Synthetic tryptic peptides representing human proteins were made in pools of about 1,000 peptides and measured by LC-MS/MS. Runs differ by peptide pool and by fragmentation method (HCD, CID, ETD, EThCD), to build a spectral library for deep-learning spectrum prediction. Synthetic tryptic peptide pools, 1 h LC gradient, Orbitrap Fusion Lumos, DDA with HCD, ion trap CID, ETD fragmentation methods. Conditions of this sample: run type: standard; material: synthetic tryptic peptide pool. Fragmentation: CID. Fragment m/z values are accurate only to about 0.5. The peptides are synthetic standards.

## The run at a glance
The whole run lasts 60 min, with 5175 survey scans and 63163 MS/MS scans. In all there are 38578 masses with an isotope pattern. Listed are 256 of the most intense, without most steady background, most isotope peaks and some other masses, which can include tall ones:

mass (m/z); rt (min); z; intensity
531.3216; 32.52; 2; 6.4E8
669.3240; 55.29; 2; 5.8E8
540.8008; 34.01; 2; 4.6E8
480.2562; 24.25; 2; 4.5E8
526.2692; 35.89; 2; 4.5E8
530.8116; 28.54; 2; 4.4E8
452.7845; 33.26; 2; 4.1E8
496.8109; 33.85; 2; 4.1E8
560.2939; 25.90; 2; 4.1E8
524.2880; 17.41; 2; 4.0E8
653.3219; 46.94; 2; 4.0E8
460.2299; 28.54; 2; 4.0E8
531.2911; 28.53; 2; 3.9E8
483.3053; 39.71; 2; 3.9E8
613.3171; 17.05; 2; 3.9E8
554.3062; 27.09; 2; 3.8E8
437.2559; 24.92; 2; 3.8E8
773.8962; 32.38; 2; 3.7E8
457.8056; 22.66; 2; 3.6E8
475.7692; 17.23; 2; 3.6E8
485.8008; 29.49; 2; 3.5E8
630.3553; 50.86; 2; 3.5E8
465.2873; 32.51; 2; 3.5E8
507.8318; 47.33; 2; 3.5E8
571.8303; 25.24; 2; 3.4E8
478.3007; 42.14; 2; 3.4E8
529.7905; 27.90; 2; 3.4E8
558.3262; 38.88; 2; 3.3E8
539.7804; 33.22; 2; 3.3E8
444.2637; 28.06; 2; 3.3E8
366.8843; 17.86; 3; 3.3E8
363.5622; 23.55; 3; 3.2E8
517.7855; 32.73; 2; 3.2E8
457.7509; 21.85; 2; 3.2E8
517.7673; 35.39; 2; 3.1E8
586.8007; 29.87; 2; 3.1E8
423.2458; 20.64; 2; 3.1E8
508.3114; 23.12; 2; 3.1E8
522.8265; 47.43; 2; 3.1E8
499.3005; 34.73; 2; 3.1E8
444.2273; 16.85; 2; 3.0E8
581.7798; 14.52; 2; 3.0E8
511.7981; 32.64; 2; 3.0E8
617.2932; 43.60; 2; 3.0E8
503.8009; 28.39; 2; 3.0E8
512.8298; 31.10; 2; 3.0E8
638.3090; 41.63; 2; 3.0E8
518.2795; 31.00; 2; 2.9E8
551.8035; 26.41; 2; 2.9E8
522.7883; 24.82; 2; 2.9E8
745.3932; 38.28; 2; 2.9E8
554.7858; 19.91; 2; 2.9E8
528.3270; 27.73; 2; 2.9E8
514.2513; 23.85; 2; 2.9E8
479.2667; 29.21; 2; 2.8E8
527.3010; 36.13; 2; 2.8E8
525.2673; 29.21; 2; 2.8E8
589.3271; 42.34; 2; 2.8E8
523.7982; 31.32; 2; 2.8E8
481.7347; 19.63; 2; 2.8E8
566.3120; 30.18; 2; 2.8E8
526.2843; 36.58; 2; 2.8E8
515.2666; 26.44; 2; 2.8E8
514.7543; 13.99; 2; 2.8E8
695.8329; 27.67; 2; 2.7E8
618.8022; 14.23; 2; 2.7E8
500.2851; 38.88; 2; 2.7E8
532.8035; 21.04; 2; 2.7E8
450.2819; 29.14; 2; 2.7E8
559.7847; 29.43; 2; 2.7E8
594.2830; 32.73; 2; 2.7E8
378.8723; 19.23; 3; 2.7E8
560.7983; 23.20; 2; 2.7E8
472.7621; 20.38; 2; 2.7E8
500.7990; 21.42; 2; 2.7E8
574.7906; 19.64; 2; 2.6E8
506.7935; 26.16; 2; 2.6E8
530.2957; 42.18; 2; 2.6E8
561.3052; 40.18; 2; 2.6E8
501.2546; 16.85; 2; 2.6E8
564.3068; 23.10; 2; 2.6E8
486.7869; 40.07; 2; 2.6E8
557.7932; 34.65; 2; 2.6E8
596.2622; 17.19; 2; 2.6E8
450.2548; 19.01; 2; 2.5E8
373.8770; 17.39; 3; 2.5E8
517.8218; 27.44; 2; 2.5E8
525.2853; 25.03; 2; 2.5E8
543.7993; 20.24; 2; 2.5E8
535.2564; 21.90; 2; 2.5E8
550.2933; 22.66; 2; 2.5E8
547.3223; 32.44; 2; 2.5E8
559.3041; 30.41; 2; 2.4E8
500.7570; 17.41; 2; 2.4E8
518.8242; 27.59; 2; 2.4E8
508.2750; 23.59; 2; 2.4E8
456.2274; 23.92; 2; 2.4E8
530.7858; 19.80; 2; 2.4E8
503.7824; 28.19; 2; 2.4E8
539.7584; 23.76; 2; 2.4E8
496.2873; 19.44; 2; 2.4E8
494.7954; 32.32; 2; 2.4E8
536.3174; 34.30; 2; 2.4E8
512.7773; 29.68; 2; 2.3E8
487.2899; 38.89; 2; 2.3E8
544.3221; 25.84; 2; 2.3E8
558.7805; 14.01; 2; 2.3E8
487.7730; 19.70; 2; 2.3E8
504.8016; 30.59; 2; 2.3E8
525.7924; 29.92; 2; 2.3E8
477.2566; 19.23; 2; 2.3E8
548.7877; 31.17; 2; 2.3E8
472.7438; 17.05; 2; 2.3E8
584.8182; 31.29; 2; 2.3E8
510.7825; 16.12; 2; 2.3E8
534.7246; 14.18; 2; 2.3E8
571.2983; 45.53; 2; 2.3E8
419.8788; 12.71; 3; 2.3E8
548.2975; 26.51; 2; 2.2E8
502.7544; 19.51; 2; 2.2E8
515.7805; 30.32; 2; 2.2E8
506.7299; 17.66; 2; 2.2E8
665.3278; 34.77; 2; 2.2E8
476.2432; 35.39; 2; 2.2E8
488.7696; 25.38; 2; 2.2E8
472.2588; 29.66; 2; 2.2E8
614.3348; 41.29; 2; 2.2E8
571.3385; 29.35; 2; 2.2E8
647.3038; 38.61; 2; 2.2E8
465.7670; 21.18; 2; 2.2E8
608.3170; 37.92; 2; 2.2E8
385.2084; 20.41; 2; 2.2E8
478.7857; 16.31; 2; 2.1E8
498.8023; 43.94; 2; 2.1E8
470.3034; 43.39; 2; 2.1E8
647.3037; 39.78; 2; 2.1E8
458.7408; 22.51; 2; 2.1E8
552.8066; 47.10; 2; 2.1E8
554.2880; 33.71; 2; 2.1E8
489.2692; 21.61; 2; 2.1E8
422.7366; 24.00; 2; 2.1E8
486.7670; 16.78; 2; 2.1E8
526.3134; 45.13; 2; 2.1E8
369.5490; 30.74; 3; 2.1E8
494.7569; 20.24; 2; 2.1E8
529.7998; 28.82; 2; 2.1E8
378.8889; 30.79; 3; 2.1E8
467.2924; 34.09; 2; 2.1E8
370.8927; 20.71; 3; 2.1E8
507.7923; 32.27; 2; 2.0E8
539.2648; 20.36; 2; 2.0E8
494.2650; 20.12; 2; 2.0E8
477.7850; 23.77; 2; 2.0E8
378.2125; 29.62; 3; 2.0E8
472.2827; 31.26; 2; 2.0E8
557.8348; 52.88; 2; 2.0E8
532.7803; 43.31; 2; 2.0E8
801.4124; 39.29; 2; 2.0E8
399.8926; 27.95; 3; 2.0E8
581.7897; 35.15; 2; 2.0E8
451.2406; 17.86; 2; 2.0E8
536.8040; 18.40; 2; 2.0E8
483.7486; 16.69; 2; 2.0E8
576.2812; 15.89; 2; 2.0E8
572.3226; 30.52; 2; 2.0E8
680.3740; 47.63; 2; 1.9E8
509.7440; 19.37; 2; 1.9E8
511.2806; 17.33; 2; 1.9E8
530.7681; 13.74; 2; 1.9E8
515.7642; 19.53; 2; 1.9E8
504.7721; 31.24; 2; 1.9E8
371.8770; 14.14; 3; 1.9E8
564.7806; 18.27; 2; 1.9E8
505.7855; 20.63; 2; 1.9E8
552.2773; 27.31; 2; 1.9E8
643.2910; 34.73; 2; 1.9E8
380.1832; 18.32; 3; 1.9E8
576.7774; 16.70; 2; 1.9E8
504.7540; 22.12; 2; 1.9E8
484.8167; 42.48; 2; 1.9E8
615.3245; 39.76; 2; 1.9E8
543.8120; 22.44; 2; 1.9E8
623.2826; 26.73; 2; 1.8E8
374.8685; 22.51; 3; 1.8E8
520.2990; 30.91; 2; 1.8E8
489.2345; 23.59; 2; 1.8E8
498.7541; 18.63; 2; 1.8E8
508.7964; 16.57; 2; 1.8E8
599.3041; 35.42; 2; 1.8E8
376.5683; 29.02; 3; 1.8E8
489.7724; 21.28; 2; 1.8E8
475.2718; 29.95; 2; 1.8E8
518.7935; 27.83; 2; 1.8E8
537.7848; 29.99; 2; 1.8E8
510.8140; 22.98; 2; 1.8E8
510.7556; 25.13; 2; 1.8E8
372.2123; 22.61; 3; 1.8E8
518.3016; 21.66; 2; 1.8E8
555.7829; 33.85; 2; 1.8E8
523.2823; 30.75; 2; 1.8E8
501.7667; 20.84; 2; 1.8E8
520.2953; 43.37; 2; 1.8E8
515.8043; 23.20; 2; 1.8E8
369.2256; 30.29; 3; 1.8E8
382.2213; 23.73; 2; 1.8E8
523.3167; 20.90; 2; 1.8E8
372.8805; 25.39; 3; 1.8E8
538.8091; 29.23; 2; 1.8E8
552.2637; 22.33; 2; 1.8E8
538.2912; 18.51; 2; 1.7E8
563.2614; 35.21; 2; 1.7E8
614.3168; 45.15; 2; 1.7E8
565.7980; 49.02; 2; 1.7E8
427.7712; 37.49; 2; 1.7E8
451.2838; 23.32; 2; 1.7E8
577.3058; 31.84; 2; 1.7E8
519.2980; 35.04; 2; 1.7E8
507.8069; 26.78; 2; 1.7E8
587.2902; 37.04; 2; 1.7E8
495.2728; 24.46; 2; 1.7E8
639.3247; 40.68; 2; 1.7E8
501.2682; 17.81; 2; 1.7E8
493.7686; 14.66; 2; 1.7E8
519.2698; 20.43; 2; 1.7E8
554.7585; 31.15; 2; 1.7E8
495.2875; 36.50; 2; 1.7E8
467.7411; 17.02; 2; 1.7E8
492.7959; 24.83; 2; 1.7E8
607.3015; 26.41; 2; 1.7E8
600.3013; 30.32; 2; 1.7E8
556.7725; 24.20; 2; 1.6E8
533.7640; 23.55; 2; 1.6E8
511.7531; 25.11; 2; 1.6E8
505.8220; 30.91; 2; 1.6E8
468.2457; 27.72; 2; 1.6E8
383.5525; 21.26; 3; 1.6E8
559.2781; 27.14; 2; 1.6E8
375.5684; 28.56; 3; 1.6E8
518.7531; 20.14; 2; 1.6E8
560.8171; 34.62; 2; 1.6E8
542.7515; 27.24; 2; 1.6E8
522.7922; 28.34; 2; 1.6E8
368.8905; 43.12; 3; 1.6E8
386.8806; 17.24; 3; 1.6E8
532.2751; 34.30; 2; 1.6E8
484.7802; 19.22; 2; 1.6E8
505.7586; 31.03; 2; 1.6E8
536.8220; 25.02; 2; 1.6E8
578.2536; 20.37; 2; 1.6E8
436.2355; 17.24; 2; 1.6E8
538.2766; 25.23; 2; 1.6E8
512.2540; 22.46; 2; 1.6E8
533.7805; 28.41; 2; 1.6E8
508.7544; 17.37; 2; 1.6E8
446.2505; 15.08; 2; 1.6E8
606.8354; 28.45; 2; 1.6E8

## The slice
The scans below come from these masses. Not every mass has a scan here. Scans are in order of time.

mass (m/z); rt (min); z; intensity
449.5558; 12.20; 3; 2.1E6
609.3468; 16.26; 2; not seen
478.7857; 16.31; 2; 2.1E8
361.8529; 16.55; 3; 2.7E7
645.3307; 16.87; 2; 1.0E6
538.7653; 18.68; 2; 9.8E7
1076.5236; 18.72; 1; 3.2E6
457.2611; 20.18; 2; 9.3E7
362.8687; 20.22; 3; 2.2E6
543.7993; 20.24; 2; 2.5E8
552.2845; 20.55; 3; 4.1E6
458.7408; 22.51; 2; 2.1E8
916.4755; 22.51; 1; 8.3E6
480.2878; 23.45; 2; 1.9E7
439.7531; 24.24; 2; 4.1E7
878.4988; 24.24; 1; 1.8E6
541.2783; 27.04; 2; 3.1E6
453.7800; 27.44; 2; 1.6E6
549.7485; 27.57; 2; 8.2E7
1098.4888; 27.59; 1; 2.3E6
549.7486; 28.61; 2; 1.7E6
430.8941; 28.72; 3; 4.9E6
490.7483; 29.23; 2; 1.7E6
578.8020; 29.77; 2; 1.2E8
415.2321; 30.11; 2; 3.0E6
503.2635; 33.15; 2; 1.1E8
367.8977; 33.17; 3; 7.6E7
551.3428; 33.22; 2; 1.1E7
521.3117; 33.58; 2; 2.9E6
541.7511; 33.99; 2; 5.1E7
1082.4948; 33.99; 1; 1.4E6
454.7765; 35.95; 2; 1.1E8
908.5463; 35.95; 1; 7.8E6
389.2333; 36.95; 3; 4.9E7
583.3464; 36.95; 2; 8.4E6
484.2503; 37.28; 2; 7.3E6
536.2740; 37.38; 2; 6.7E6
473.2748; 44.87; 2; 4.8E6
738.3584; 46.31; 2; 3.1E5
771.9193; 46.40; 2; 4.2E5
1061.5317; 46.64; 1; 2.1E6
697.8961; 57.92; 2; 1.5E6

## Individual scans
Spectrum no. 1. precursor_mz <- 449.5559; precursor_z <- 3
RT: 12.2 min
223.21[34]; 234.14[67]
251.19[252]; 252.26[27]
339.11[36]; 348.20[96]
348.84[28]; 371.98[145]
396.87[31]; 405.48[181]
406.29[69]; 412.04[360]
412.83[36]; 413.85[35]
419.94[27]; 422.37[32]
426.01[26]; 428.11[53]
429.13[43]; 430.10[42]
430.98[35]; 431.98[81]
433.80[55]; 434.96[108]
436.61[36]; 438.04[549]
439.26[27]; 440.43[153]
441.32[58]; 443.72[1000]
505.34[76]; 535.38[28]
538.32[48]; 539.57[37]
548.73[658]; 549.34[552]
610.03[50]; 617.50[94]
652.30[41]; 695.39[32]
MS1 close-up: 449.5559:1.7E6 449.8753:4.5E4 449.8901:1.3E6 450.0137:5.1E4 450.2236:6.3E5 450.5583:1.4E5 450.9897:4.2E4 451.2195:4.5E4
Ranking:
1) LHSAENPYKC[Carbamidomethyl]K [0.90]
2) LHSGEKPYQC[Carbamidomethyl]K [0.10]
The evidence is split between these peptides.
Matched peaks, taking the likeliest candidate: a2 at 223.21, b2 at 251.19, y5(2+) at 348.20, y6(2+) at 405.48, y10(3+) at 412.04, y3 at 434.96, parent-H2O(3+) at 443.72, y8(2+) at 505.34, b5 at 538.32, y9(2+) at 548.73, y10(2+) at 617.50, b6 at 652.30, y5 at 695.39

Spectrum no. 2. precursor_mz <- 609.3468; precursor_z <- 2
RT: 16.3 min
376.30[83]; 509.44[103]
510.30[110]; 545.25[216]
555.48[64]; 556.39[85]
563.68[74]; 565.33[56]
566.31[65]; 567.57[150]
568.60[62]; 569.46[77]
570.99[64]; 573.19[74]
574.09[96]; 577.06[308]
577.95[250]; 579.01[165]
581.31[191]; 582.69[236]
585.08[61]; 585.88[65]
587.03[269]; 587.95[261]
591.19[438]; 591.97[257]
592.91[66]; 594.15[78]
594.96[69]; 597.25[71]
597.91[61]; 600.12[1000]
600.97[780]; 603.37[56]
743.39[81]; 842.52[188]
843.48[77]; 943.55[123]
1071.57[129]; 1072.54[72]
Ranking:
1) SIGTREVVTQK [0.90]
Matched peaks: y3 at 376.30, y9(2+) at 509.44, y5-H2O at 556.39, parent-H2O(2+) at 600.12, b7 at 743.39, b8 at 842.52, b8 isotope at 843.48, b9 at 943.55, b10 at 1071.57, b10 isotope at 1072.54

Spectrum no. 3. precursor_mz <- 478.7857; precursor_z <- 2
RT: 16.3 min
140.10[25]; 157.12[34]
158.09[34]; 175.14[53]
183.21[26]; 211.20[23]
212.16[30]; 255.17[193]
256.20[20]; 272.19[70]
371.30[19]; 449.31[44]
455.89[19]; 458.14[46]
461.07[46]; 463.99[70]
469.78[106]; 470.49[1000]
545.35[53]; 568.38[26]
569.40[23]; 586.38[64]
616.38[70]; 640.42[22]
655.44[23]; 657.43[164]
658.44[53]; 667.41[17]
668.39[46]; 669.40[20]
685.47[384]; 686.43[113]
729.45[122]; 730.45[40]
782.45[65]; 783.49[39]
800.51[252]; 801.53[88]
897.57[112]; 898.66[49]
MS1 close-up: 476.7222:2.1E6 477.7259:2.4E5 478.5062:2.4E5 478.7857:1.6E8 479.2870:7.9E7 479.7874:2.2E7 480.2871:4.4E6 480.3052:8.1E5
Ranking:
1) RALASSVPR [0.99]
Matched peaks: y1-H2O at 157.12, y1-NH3 at 158.09, y1 at 175.14, b2-NH3 at 211.20, y2-NH3 at 255.17, y2 at 272.19, y3 at 371.30, parent-H2O(2+) at 469.78, y5 at 545.35, b6-H2O at 568.38, b6 at 586.38, y6 at 616.38, a7 at 657.43, b7-H2O at 667.41, b7-NH3 at 668.39, b7-NH3 isotope at 669.40, b7 at 685.47, b7 isotope at 686.43, y7 at 729.45, y7 isotope at 730.45, y8 at 800.51, y8 isotope at 801.53

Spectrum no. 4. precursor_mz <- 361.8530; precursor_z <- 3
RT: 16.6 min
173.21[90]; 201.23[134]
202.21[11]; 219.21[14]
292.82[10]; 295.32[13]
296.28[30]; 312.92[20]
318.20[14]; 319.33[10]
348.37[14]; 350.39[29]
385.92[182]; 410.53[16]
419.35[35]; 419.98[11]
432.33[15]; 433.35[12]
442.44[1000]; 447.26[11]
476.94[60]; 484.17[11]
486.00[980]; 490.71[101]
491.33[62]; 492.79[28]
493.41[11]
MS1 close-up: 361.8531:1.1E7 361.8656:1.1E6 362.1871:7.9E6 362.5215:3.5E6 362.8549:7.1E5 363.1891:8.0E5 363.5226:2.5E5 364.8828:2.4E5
Ranking: no confident match

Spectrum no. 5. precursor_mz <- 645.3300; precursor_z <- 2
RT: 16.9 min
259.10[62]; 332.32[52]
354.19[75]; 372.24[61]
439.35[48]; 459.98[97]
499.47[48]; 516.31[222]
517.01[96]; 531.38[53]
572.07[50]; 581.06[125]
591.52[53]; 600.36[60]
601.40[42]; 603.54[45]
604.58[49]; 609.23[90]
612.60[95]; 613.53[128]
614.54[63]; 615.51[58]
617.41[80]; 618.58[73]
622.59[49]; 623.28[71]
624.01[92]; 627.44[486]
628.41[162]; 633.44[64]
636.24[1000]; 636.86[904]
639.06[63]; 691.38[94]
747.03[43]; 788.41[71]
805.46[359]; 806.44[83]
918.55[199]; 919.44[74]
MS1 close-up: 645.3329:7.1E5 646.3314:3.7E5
Ranking:
1) EEIINC[Carbamidomethyl]AQGKK [0.99]
Matched peaks: b2 at 259.10, y3 at 332.32, b3-H2O at 354.19, b3 at 372.24, y8(2+) at 459.98, y9(2+) at 516.31, y5 at 531.38, y10(2+) at 581.06, parent-H2O(2+) at 636.24, y6 at 691.38, y7-NH3 at 788.41, y7 at 805.46, y7 isotope at 806.44, y8 at 918.55, y8 isotope at 919.44

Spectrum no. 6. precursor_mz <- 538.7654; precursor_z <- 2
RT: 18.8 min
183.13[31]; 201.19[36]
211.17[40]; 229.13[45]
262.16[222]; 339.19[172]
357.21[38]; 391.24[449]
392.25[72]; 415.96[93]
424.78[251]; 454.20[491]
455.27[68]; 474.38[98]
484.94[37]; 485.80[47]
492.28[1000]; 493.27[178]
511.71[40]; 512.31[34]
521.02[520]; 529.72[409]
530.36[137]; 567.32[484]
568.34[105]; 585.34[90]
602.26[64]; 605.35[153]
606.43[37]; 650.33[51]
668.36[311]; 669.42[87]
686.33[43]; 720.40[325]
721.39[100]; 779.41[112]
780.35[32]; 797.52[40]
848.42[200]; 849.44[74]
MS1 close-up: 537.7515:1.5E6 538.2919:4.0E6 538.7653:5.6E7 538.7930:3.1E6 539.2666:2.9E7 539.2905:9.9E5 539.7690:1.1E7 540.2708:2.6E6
Ranking:
1) EVQDLTESR [0.99]
Matched peaks: a2 at 201.19, b2-H2O at 211.17, b2 at 229.13, y2 at 262.16, b3-H2O at 339.19, b3 at 357.21, y3 at 391.24, y3 isotope at 392.25, y7-H2O(2+) at 415.96, y7(2+) at 424.78, b4-H2O at 454.20, y8(2+) at 474.38, y4 at 492.28, y4 isotope at 493.27, parent-H2O(2+) at 529.72, b5-H2O at 567.32, b5 at 585.34, y5 at 605.35, y5 isotope at 606.43, b6-H2O at 668.36, b6-H2O isotope at 669.42, b6 at 686.33, y6 at 720.40, y6 isotope at 721.39, b7-H2O at 797.52, y7 at 848.42, y7 isotope at 849.44

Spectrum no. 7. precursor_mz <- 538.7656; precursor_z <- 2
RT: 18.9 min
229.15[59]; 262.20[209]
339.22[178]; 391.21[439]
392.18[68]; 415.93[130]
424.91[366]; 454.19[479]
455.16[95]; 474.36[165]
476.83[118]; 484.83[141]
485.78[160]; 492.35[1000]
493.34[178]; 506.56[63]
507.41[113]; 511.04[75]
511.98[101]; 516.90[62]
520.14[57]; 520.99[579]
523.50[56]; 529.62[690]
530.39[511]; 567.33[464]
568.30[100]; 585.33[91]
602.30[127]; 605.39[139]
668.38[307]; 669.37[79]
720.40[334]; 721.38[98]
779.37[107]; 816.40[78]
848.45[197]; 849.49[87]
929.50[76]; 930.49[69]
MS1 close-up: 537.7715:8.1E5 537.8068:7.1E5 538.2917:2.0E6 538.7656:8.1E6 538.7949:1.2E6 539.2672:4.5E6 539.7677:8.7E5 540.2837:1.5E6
The same precursor as scan 6 and at about the same time. The peaks in common include that scan's b5, y2, y3, y4, y5, y6, y7 and y7(2+).
Ranking:
1) EVQDLTESR [0.99]
Matched peaks: b2 at 229.15, y2 at 262.20, b3-H2O at 339.22, y3 at 391.21, y3 isotope at 392.18, y7-H2O(2+) at 415.93, y7(2+) at 424.91, b4-H2O at 454.19, b4-H2O isotope at 455.16, y8(2+) or y4-H2O at 474.36, y4 at 492.35, y4 isotope at 493.34, parent-H2O(2+) at 529.62, b5-H2O at 567.33, b5 at 585.33, y5 at 605.39, b6-H2O at 668.38, y6 at 720.40, y6 isotope at 721.38, y7 at 848.45, y7 isotope at 849.49, y8-H2O at 929.50

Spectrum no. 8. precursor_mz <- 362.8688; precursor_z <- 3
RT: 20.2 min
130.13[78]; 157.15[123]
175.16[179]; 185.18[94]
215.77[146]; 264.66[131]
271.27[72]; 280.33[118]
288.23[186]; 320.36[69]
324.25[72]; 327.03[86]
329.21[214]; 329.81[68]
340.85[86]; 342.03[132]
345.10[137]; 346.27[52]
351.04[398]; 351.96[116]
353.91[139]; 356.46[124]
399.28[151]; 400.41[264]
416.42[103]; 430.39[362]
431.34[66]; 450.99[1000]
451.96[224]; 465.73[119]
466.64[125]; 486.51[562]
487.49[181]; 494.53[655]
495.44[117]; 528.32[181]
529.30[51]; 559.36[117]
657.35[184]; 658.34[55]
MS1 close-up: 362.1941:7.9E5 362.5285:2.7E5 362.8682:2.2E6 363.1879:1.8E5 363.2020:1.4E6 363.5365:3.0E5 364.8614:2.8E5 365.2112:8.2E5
Ranking:
1) RELEEAALR [0.99]
Matched peaks: y1-H2O at 157.15, y1 at 175.16, y4(2+) at 215.77, b4(2+) at 264.66, y5(2+) at 280.33, y2 at 288.23, b5-H2O(2+) at 320.36, b5(2+) at 329.21, b3 at 399.28, b7(2+) at 400.41, y4 at 430.39, y4 isotope at 431.34, y8(2+) at 465.73, b4 at 528.32, b4 isotope at 529.30, y5 at 559.36, b5 at 657.35, b5 isotope at 658.34

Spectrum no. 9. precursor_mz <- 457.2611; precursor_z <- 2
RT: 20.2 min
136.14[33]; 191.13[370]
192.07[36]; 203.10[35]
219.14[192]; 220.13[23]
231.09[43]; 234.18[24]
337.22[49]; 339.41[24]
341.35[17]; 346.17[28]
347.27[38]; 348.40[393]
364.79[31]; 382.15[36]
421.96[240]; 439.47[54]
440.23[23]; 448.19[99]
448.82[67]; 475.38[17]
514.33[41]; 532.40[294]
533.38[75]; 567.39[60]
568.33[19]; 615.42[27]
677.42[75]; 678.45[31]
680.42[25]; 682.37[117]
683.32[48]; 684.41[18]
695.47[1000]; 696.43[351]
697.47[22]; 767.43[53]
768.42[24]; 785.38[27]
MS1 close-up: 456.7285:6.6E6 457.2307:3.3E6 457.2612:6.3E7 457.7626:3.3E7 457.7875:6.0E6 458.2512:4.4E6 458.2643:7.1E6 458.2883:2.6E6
Ranking:
1) AFYGKLSK [0.99]
Matched peaks: Imm-Y at 136.14, a2 at 191.13, b2 at 219.14, y2 at 234.18, y3 at 347.27, y6(2+) at 348.40, b3 at 382.15, y7(2+) at 421.96, parent-H2O(2+) at 448.19, y4 at 475.38, y5-H2O at 514.33, y5 at 532.40, y5 isotope at 533.38, b5 at 567.39, b5 isotope at 568.33, y6-H2O at 677.42, b6 at 680.42, y6 at 695.47, y6 isotope at 696.43, b7 at 767.43, b7 isotope at 768.42

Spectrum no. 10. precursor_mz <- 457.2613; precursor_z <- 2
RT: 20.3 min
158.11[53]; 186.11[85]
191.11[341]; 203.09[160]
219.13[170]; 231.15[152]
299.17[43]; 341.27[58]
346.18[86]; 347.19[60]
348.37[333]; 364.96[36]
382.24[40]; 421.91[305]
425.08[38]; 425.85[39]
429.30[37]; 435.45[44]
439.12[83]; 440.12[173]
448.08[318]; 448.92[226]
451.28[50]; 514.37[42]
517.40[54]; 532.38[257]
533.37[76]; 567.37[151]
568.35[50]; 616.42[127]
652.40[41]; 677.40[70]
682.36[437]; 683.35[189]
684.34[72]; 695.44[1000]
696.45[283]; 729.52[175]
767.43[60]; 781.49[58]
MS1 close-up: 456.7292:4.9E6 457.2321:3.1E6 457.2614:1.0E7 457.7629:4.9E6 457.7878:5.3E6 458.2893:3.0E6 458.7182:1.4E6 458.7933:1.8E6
The same precursor as scan 9 and at about the same time. Recurring here: that scan's b2, b3, b5, b7, y5, y6, y6(2+) and y7(2+).
Ranking:
1) AFYGKLSK [0.99]
Matched peaks: a2 at 191.11, b2 at 219.13, y6(2+) at 348.37, b3 at 382.24, y7(2+) at 421.91, b4 at 439.12, parent-H2O(2+) at 448.08, y5-H2O at 514.37, y5 at 532.38, y5 isotope at 533.37, b5 at 567.37, b5 isotope at 568.35, a6 at 652.40, y6-H2O at 677.40, y6 at 695.44, y6 isotope at 696.45, b7 at 767.43

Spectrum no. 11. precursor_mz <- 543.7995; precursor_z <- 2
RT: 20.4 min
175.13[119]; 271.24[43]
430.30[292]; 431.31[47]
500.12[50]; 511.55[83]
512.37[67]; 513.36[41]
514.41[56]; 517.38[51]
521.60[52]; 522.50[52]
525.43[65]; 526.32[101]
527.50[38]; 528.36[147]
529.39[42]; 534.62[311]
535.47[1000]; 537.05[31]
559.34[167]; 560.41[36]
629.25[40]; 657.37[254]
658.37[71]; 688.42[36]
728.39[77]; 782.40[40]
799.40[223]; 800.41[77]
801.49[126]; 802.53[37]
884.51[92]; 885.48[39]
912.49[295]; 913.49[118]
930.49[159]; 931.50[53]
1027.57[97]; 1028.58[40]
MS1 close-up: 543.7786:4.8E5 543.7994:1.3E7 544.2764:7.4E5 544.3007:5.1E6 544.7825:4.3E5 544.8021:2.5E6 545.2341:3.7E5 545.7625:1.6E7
Same neutral mass as scan 8, at another charge and at about the same time. Recurring here: scan 8's b4, b5, y1, y4 and y5.
Ranking:
1) RELEEAALR [0.99]
Matched peaks: y1 at 175.13, y4 at 430.30, y4 isotope at 431.31, b4 at 528.36, b4 isotope at 529.39, parent-H2O(2+) at 534.62, y5 at 559.34, y5 isotope at 560.41, a5 at 629.25, b5 at 657.37, b5 isotope at 658.37, y6 at 688.42, b6 at 728.39, b7-NH3 at 782.40, b7 at 799.40, b7 isotope at 800.41, y7 at 801.49, y7 isotope at 802.53, a8 at 884.51, b8 at 912.49, y8 at 930.49, y8 isotope at 931.50

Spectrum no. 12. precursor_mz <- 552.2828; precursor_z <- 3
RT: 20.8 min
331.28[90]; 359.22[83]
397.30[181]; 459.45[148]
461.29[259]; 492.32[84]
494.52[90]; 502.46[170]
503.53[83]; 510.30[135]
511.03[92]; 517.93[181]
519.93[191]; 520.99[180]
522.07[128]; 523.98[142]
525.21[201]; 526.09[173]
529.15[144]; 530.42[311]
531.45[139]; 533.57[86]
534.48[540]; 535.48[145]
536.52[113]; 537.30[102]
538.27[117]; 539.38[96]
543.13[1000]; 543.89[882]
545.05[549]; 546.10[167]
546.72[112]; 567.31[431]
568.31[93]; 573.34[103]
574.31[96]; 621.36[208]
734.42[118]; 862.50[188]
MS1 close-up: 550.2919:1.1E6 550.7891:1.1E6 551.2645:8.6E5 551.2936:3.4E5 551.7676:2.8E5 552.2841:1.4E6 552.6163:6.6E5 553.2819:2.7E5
Ranking:
1) RGESHPEQISYPVR [0.90]
Matched peaks: b7(2+) at 397.30, b8(2+) or b12(3+) at 461.29, b9(2+) at 517.93, y4 at 534.48, y4 isotope at 535.48, b5 at 567.31, b5 isotope at 568.31, y5 at 621.36, y6 at 734.42, y7 at 862.50

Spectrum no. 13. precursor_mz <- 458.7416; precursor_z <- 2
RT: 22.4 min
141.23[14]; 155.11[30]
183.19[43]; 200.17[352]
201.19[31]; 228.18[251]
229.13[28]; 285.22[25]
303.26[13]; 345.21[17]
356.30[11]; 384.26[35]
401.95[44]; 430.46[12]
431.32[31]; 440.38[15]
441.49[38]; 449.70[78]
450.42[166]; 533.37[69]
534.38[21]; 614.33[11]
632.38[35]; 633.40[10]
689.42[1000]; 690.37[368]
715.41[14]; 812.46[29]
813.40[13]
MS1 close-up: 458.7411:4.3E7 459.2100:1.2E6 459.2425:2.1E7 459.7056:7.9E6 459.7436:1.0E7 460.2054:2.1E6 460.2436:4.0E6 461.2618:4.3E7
Ranking:
1) NIGVDDVGK [0.99]
Matched peaks: a2 at 200.17, b2 at 228.18, y3 at 303.26, b4 at 384.26, y8(2+) at 401.95, parent-H2O(2+) at 449.70, y5 at 533.37, y5 isotope at 534.38, y6 at 632.38, y6 isotope at 633.40, y7 at 689.42, y7 isotope at 690.37

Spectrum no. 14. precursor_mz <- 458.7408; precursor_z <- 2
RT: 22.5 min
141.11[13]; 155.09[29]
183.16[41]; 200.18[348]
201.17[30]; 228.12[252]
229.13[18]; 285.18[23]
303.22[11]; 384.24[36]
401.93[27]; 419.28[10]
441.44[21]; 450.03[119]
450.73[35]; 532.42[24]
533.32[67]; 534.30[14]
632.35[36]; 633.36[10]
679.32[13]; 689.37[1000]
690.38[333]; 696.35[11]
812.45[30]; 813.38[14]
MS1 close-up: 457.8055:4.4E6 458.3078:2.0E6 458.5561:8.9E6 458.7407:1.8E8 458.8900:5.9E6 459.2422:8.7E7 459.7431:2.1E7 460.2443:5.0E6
Same precursor as scan 13 and at about the same time. Recurring here: scan 13's b2, b4, y3, y5, y6, y7 and y8(2+).
Ranking:
1) NIGVDDVGK [0.99]
Matched peaks: a2 at 200.18, b2 at 228.12, y3 at 303.22, b4 at 384.24, y8(2+) at 401.93, parent-H2O(2+) at 450.03, y5 at 533.32, y5 isotope at 534.30, y6 at 632.35, y6 isotope at 633.36, y7 at 689.37, y7 isotope at 690.38, b7-NH3 at 696.35

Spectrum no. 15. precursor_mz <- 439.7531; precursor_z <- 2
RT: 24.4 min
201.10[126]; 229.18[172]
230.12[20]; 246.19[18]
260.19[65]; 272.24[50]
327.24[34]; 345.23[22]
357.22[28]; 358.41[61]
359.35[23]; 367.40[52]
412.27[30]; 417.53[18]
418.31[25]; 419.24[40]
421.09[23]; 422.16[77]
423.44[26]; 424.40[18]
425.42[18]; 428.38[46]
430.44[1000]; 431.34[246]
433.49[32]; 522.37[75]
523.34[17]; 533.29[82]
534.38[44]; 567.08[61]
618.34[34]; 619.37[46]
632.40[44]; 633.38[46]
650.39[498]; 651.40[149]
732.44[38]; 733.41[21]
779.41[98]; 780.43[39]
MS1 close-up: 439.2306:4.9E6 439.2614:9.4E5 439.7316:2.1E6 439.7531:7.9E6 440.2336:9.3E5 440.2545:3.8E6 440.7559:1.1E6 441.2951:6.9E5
Ranking:
1) VEQYVLK [0.99]
Matched peaks: a2 at 201.10, b2 at 229.18, y2 at 260.19, b3 at 357.22, y3 at 359.35, parent-H2O(2+) at 430.44, y4 at 522.37, y4 isotope at 523.34, b5 at 619.37, y5-H2O at 632.40, y5-NH3 at 633.38, y5 at 650.39, y5 isotope at 651.40, b6 at 732.44, b6 isotope at 733.41, y6 at 779.41, y6 isotope at 780.43

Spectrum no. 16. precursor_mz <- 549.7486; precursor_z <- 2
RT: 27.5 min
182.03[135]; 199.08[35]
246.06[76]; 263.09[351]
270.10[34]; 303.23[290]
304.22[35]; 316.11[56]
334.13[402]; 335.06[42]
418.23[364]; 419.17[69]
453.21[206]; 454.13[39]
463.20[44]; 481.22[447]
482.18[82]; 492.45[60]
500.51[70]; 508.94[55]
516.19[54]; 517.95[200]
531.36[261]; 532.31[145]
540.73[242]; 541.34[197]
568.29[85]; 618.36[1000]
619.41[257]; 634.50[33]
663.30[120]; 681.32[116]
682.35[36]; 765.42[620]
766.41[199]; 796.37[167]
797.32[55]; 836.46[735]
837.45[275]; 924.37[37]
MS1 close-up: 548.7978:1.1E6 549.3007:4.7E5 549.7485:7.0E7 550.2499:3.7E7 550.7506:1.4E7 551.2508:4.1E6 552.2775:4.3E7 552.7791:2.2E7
Ranking:
1) DM[Oxidation]AFSIDQR [0.99]
Matched peaks: b2-NH3 at 246.06, b2 at 263.09, y2 at 303.23, b3-H2O at 316.11, b3 at 334.13, y3 at 418.23, y3 isotope at 419.17, a4 at 453.21, b4-H2O at 463.20, b4 at 481.22, b4 isotope at 482.18, y8(2+) at 492.45, y4 at 531.36, parent-H2O(2+) at 540.73, b5 at 568.29, y5 at 618.36, y5 isotope at 619.41, b6-H2O at 663.30, b6 at 681.32, b6 isotope at 682.35, y6 at 765.42, y6 isotope at 766.41, b7 at 796.37, b7 isotope at 797.32, y7 at 836.46, y7 isotope at 837.45, b8 at 924.37

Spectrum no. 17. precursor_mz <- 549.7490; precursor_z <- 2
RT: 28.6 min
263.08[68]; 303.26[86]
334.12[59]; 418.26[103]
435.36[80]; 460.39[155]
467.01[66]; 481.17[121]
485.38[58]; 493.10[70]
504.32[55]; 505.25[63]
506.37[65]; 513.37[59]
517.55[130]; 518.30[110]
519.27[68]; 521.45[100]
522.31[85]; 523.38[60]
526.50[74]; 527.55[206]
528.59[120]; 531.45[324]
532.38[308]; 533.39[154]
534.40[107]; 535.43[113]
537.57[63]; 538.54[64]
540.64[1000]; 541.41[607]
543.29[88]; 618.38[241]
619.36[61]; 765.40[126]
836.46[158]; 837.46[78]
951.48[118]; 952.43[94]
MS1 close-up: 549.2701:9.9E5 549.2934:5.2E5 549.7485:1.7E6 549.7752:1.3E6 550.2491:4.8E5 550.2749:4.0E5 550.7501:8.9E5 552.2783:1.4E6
The same precursor as scan 16. Recurring here: that scan's b3, b4, y2, y3, y4, y5, y6 and y7.
Ranking:
1) DM[Oxidation]AFSIDQR [0.99]
Matched peaks: b2 at 263.08, y2 at 303.26, b3 at 334.12, y3 at 418.26, b4 at 481.17, y4-H2O at 513.37, y4 at 531.45, parent-H2O(2+) at 540.64, y5 at 618.38, y5 isotope at 619.36, y6 at 765.40, y7 at 836.46, y7 isotope at 837.46

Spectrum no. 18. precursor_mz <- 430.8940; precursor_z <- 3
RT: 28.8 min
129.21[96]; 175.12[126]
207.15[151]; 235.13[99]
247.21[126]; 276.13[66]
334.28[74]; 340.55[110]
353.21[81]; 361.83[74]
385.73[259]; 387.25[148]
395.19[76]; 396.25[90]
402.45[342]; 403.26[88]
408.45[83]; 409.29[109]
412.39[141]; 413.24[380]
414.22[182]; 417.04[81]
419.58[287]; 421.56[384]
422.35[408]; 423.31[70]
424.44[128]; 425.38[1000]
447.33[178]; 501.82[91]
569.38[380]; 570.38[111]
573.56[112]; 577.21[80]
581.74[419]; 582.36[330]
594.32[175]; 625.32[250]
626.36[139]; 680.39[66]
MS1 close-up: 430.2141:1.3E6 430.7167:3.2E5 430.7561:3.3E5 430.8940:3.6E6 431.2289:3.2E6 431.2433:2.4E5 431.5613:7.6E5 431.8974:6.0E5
Ranking:
1) KC[Carbamidomethyl]SAFQFFKK [0.99]
Matched peaks: b6(2+) at 361.83, y3 at 422.35, y3 isotope at 423.31, parent-H2O(3+) at 425.38, b4 at 447.33, y8(2+) at 501.82, y4 at 569.38, y4 isotope at 570.38, y9(2+) at 581.74, b5 at 594.32, y5-NH3 at 680.39

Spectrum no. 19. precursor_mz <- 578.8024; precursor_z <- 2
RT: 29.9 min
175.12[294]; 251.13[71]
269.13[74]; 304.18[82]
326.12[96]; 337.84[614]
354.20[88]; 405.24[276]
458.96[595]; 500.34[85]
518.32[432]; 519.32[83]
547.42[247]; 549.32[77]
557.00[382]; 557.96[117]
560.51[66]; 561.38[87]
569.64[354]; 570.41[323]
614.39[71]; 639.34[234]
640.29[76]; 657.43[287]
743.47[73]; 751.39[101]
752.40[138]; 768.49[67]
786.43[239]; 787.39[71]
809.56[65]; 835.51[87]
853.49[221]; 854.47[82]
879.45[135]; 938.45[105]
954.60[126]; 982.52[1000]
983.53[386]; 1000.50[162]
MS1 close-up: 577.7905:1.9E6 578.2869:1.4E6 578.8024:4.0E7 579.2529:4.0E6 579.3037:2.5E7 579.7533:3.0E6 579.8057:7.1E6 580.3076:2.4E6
Ranking:
1) [Gln->pyro-Glu]-QEIERLTER [0.99]
Matched peaks: y1 at 175.12, y2 at 304.18, a3 at 326.12, y5(2+) at 337.84, b3 at 354.20, y3 at 405.24, y7(2+) at 458.96, y4-H2O at 500.34, y4 at 518.32, y4 isotope at 519.32, parent-H2O(2+) at 569.64, b5 at 639.34, b5 isotope at 640.29, y5-NH3 at 657.43, b6 at 752.40, y6-NH3 at 786.43, y6-NH3 isotope at 787.39, b7-H2O at 835.51, b7 at 853.49, b7 isotope at 854.47, b8 at 982.52, b8 isotope at 983.53

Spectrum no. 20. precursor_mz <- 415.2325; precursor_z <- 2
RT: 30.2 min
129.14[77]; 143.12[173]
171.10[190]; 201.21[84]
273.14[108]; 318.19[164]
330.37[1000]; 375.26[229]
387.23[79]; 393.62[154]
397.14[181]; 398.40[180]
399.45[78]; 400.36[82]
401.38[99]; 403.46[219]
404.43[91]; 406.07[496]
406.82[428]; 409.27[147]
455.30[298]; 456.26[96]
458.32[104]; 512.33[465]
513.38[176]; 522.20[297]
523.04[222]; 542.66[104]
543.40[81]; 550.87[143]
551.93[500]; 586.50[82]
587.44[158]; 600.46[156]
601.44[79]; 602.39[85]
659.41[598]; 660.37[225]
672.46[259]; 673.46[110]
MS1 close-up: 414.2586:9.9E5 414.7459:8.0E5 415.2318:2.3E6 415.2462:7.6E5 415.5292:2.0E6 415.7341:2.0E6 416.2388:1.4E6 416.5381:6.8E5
Ranking: unassigned

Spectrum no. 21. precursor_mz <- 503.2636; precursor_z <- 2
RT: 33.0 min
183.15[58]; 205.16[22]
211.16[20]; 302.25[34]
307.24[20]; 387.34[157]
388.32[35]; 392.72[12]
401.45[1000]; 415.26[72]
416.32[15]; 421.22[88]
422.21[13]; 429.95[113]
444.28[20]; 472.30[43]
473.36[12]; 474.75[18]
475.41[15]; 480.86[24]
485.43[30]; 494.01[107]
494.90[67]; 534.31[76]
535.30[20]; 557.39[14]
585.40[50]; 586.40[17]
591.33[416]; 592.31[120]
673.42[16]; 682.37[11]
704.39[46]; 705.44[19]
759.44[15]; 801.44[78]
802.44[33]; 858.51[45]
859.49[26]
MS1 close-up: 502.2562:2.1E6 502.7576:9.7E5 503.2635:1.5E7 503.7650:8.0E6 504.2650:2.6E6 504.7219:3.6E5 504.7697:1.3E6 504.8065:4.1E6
Ranking:
1) FGPIGLNC[Carbamidomethyl]K [0.99]
Matched peaks: b2 at 205.16, b3 at 302.25, y2 at 307.24, a4 at 387.34, y7(2+) at 401.45, b4 at 415.26, b4 isotope at 416.32, y3 at 421.22, y3 isotope at 422.21, y8(2+) at 429.95, b5 at 472.30, b5 isotope at 473.36, parent-H2O(2+) at 494.01, y4 at 534.31, y4 isotope at 535.30, b6 at 585.40, b6 isotope at 586.40, y5 at 591.33, y5 isotope at 592.31, y6 at 704.39, y6 isotope at 705.44, y7 at 801.44, y7 isotope at 802.44, y8 at 858.51, b8 at 859.49

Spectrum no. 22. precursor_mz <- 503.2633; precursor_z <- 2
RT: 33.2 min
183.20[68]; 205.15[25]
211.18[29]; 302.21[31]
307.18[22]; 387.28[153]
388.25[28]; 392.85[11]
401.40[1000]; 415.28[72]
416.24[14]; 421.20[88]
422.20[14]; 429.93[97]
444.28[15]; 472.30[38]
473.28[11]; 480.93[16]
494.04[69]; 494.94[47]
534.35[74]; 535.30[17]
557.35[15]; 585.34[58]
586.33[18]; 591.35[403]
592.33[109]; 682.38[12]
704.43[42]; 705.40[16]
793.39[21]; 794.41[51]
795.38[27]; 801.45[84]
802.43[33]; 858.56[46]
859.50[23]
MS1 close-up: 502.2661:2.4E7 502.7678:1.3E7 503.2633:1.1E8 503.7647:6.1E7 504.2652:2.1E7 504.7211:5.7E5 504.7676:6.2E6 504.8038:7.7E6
Same precursor as scan 21 and at about the same time. Shared peaks include scan 21's y3, y4, y5, y6, y7, y7(2+), y8 and y8(2+).
Ranking:
1) FGPIGLNC[Carbamidomethyl]K [0.99]
Matched peaks: b2 at 205.15, b3 at 302.21, y2 at 307.18, a4 at 387.28, y7(2+) at 401.40, b4 at 415.28, b4 isotope at 416.24, y3 at 421.20, y3 isotope at 422.20, y8(2+) at 429.93, b5 at 472.30, b5 isotope at 473.28, y4 at 534.35, y4 isotope at 535.30, b6 at 585.34, b6 isotope at 586.33, y5 at 591.35, y5 isotope at 592.33, b7-NH3 at 682.38, y6 at 704.43, y6 isotope at 705.40, y7 at 801.45, y7 isotope at 802.43, y8 at 858.56, b8 at 859.50

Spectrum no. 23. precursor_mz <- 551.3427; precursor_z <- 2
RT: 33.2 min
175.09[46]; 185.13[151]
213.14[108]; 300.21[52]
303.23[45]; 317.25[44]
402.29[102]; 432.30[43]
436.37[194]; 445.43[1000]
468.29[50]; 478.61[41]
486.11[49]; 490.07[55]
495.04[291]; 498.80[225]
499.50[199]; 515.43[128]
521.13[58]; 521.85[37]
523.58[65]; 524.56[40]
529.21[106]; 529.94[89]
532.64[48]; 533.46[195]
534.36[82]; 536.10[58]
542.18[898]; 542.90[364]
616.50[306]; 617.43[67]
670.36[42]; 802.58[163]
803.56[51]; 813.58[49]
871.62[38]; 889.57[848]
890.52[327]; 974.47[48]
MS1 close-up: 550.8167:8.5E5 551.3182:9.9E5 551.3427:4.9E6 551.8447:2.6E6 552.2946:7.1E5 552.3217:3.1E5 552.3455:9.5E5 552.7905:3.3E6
Ranking:
1) IVSWTLVKR [0.99]
Matched peaks: y1 at 175.09, a2 at 185.13, b2 at 213.14, b3 at 300.21, y2 at 303.23, y3 at 402.29, y7-H2O(2+) at 436.37, y7(2+) at 445.43, b4-H2O at 468.29, y8(2+) at 495.04, y4 at 515.43, parent-H2O(2+) at 542.18, y5 at 616.50, y5 isotope at 617.43, y6 at 802.58, y6 isotope at 803.56, y7-H2O at 871.62, y7 at 889.57, y7 isotope at 890.52

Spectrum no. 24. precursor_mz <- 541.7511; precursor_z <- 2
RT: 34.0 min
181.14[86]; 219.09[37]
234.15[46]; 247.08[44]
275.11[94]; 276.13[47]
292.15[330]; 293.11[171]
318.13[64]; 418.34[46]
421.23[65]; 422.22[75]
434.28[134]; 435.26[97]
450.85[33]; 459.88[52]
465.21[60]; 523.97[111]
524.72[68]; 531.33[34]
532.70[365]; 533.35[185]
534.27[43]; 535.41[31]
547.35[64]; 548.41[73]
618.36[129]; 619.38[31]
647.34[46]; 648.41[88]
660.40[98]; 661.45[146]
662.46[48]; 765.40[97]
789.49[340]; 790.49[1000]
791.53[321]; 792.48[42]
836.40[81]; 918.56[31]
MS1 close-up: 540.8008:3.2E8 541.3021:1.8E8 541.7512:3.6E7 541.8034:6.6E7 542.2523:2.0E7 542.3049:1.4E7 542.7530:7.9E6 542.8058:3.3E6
Compared with scan 16, this peptide measures about 16.00 Da lighter. Shared peaks include that scan's y3, y4, y5, y6 and y7. Moved by the same mass: scan 16's b2 to 247.08, b3 to 318.13, b4 to 465.21.
Ranking:
1) DMAFSIDQR [0.99]
Matched peaks: a2 at 219.09, b2 at 247.08, b3 at 318.13, y3 at 418.34, b4 at 465.21, y4 at 531.33, parent-H2O(2+) at 532.70, y5 at 618.36, y5 isotope at 619.38, b6-H2O at 647.34, y6 at 765.40, y7 at 836.40

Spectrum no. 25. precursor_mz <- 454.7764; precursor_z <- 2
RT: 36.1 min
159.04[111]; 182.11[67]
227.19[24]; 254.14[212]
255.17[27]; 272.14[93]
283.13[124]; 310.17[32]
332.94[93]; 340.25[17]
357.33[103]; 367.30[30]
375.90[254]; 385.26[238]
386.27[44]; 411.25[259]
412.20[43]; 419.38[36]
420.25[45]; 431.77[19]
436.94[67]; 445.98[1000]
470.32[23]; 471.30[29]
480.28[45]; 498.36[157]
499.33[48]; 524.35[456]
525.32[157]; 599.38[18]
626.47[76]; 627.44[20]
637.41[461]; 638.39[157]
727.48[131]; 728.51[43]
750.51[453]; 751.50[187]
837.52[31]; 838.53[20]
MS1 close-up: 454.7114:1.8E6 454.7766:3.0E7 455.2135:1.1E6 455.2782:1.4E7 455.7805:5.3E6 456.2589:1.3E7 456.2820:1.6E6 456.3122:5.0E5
Ranking:
1) ASLLLKTY [0.99]
Matched peaks: b2 at 159.04, y1 at 182.11, b3-H2O at 254.14, b3 at 272.14, y2 at 283.13, y5-H2O(2+) at 310.17, b4-H2O at 367.30, y6(2+) at 375.90, b4 at 385.26, b4 isotope at 386.27, y3 at 411.25, y3 isotope at 412.20, y7(2+) at 419.38, parent-H2O(2+) at 445.98, a5 at 470.32, b5-H2O at 480.28, b5 at 498.36, b5 isotope at 499.33, y4 at 524.35, y4 isotope at 525.32, b6 at 626.47, b6 isotope at 627.44, y5 at 637.41, y5 isotope at 638.39, b7 at 727.48, b7 isotope at 728.51, y6 at 750.51, y6 isotope at 751.50, y7 at 837.52, y7 isotope at 838.53

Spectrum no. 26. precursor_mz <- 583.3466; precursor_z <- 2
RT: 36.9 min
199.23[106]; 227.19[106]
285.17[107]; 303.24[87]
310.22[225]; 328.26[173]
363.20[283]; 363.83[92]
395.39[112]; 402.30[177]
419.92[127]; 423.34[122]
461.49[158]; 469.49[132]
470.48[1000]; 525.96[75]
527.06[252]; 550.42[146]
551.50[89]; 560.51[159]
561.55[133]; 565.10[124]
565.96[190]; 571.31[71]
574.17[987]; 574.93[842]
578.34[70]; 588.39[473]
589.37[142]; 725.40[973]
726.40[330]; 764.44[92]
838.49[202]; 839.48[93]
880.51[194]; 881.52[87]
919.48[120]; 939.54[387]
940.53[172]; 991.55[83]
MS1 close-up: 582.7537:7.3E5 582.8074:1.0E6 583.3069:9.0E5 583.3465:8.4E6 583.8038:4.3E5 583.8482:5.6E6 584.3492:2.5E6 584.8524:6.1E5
Ranking:
1) LLTIHWVQR [0.99]
Matched peaks: a2 at 199.23, b2 at 227.19, y2-H2O at 285.17, y2 at 303.24, b3-H2O at 310.22, b3 at 328.26, y5(2+) at 363.20, y3 at 402.30, y6(2+) at 419.92, b4-H2O at 423.34, y7(2+) at 470.48, y8(2+) at 527.06, a5 at 550.42, y4-NH3 at 571.31, parent-H2O(2+) at 574.17, b5 at 578.34, y4 at 588.39, y4 isotope at 589.37, y5 at 725.40, y5 isotope at 726.40, b6 at 764.44, y6 at 838.49, y6 isotope at 839.48, y7 at 939.54, y7 isotope at 940.53, b8 at 991.55

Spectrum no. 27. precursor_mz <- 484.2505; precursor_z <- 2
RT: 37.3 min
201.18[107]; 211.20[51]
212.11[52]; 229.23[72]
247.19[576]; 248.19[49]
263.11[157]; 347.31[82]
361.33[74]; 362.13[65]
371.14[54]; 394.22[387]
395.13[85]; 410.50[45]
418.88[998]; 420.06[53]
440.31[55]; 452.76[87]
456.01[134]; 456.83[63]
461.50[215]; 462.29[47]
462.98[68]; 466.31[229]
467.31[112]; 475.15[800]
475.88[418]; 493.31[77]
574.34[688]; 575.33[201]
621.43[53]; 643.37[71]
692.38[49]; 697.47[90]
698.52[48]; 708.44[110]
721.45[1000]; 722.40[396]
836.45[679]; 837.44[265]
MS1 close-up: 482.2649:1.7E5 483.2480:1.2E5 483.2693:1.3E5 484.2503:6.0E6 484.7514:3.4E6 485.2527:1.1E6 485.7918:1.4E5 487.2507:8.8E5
Ranking:
1) KM[Oxidation]AQVFDL [0.99]
Matched peaks: y2 at 247.19, b3 at 347.31, y3 at 394.22, y3 isotope at 395.13, b7(2+) at 418.88, parent-H2O(2+) at 475.15, y4 at 493.31, b5 at 574.34, b5 isotope at 575.33, y5 at 621.43, y6 at 692.38, b6 at 721.45, b6 isotope at 722.40, b7 at 836.45, b7 isotope at 837.44

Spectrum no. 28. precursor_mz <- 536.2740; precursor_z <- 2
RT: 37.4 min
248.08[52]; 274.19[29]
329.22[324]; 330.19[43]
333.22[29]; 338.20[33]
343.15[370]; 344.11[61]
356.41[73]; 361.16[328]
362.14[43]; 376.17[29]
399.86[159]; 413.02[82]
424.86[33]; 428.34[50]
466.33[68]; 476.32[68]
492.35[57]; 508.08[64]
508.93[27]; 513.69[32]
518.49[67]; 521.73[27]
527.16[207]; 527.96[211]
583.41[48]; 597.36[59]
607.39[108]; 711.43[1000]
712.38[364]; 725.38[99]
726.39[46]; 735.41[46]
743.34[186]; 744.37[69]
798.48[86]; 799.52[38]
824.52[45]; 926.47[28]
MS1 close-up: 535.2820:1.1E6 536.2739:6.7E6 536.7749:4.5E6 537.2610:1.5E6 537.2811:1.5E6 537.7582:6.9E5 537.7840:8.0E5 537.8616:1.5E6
Ranking:
1) C[Carbamidomethyl]SIPWVPGR [0.99]
Matched peaks: b2 at 248.08, y3 at 329.22, a3 at 333.22, b3-H2O at 343.15, y6(2+) at 356.41, b3 at 361.16, b3 isotope at 362.14, y7(2+) at 413.02, y4 at 428.34, parent-H2O(2+) at 527.16, y5-NH3 at 597.36, y6 at 711.43, y6 isotope at 712.38, b6-H2O at 725.38, b6-H2O isotope at 726.39, b6 at 743.34, b6 isotope at 744.37, y7 at 824.52

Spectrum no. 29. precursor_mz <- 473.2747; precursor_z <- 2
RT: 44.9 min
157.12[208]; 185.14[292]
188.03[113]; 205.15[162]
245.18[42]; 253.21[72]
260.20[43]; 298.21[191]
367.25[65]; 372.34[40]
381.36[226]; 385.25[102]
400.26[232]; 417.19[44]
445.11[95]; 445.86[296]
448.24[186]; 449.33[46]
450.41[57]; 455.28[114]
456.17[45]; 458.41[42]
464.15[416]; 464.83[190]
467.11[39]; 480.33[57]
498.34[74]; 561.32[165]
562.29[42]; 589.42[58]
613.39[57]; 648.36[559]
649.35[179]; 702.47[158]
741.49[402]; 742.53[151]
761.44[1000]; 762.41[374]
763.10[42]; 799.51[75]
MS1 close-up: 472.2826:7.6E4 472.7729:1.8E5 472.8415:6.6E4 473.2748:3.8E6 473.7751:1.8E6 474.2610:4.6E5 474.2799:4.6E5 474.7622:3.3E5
Ranking:
1) AILSLDKW [0.99]
Matched peaks: a2 at 157.12, b2 at 185.14, y1 at 205.15, b3 at 298.21, b4-H2O at 367.25, y6(2+) at 381.36, b4 at 385.25, y3 at 448.24, y3 isotope at 449.33, parent-H2O(2+) at 464.15, b5-H2O at 480.33, b5 at 498.34, y4 at 561.32, y4 isotope at 562.29, b6 at 613.39, y5 at 648.36, y5 isotope at 649.35, b7 at 741.49, b7 isotope at 742.53, y6 at 761.44, y6 isotope at 762.41

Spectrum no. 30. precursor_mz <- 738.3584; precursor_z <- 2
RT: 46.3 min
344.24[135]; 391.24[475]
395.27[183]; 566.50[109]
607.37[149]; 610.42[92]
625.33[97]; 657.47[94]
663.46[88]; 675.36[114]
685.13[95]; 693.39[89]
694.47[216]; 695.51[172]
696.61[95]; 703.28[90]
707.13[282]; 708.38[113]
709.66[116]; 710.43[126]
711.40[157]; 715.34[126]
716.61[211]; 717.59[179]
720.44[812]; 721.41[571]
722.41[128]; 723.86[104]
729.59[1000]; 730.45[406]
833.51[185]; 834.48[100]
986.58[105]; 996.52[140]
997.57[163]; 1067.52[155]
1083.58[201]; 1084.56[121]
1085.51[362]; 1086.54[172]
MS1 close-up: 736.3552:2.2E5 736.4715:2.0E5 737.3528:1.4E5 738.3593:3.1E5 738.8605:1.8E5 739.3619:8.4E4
Ranking:
1) SGTFSYLDDVPFK [0.99]
Matched peaks: y3 at 391.24, b6-H2O at 625.33, y6 at 720.44, parent-H2O(2+) at 729.59, y7 at 833.51, y7 isotope at 834.48, b9 at 986.58, y8 at 996.52, b10-H2O at 1067.52, y9 at 1083.58, y9 isotope at 1084.56, b10 at 1085.51, b10 isotope at 1086.54

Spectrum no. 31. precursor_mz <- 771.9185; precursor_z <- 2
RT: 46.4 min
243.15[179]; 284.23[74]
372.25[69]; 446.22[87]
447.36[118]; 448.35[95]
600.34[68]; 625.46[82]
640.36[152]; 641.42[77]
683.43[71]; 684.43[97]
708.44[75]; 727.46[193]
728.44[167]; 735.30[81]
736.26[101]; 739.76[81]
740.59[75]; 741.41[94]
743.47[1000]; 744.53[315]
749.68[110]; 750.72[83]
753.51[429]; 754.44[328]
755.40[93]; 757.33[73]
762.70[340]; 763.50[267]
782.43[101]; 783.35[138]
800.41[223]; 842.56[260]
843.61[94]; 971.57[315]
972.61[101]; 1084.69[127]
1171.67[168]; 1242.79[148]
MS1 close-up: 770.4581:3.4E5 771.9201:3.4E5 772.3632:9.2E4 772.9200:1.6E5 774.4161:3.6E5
Ranking:
1) WNASLEVPLASSIR [0.90]
Matched peaks: b2-NH3 at 284.23, b6-H2O at 683.43, b6-NH3 at 684.43, y7 at 743.47, y7 isotope at 744.53, parent-H2O(2+) at 762.70, b7-H2O at 782.43, b7-NH3 at 783.35, b7 at 800.41, y8 at 842.56, y8 isotope at 843.61, y9 at 971.57, y9 isotope at 972.61, y10 at 1084.69, y11 at 1171.67, y12 at 1242.79

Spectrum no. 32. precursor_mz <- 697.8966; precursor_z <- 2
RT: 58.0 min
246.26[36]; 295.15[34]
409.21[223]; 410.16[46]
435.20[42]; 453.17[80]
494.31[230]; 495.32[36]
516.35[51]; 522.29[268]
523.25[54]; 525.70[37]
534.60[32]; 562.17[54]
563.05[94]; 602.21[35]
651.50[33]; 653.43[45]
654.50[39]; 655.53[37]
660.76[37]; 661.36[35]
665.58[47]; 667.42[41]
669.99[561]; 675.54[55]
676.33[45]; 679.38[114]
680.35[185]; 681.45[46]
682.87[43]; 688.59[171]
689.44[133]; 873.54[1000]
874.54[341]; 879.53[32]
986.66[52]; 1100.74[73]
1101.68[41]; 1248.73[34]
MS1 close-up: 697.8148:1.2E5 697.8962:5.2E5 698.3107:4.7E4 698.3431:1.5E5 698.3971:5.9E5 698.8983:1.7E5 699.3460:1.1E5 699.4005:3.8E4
Ranking:
1) FFNIPFLQLQK [0.99]
Matched peaks: b2 at 295.15, b3 at 409.21, b3 isotope at 410.16, a4 at 494.31, y4 at 516.35, b4 at 522.29, b4 isotope at 523.25, parent-H2O(2+) at 688.59, y7 at 873.54, y7 isotope at 874.54, b7 at 879.53, y8 at 986.66, y9 at 1100.74, y9 isotope at 1101.68, b10 at 1248.73

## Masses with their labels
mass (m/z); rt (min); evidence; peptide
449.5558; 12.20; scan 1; LHSAENPYKC[Carbamidomethyl]K
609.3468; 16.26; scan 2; SIGTREVVTQK
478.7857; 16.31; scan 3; RALASSVPR
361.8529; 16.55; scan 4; unknown
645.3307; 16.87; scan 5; EEIINC[Carbamidomethyl]AQGKK
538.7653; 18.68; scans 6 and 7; EVQDLTESR
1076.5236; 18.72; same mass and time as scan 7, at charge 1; EVQDLTESR
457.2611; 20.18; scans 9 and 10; AFYGKLSK
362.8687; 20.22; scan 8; RELEEAALR
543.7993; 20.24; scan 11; RELEEAALR
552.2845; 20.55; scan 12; RGESHPEQISYPVR
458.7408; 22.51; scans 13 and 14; NIGVDDVGK
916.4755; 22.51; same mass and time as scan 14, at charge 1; NIGVDDVGK
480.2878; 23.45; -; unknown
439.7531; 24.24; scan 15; VEQYVLK
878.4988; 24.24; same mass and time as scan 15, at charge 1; VEQYVLK
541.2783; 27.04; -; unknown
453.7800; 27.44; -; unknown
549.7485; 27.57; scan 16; DM[Oxidation]AFSIDQR
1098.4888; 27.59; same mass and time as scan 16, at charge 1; DM[Oxidation]AFSIDQR
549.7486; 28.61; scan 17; DM[Oxidation]AFSIDQR
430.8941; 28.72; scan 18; KC[Carbamidomethyl]SAFQFFKK
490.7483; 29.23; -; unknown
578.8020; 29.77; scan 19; [Gln->pyro-Glu]-QEIERLTER
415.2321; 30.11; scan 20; unknown
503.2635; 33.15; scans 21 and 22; FGPIGLNC[Carbamidomethyl]K
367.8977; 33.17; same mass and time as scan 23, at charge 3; IVSWTLVKR
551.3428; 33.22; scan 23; IVSWTLVKR
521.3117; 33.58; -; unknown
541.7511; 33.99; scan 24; DMAFSIDQR
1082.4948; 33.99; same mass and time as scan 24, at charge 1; DMAFSIDQR
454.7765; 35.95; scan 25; ASLLLKTY
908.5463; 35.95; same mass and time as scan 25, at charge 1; ASLLLKTY
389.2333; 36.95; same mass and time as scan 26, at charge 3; LLTIHWVQR
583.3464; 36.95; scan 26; LLTIHWVQR
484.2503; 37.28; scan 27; KM[Oxidation]AQVFDL
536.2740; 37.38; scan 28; C[Carbamidomethyl]SIPWVPGR
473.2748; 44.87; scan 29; AILSLDKW
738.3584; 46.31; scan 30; SGTFSYLDDVPFK
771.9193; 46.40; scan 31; WNASLEVPLASSIR
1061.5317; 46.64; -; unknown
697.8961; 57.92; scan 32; FFNIPFLQLQK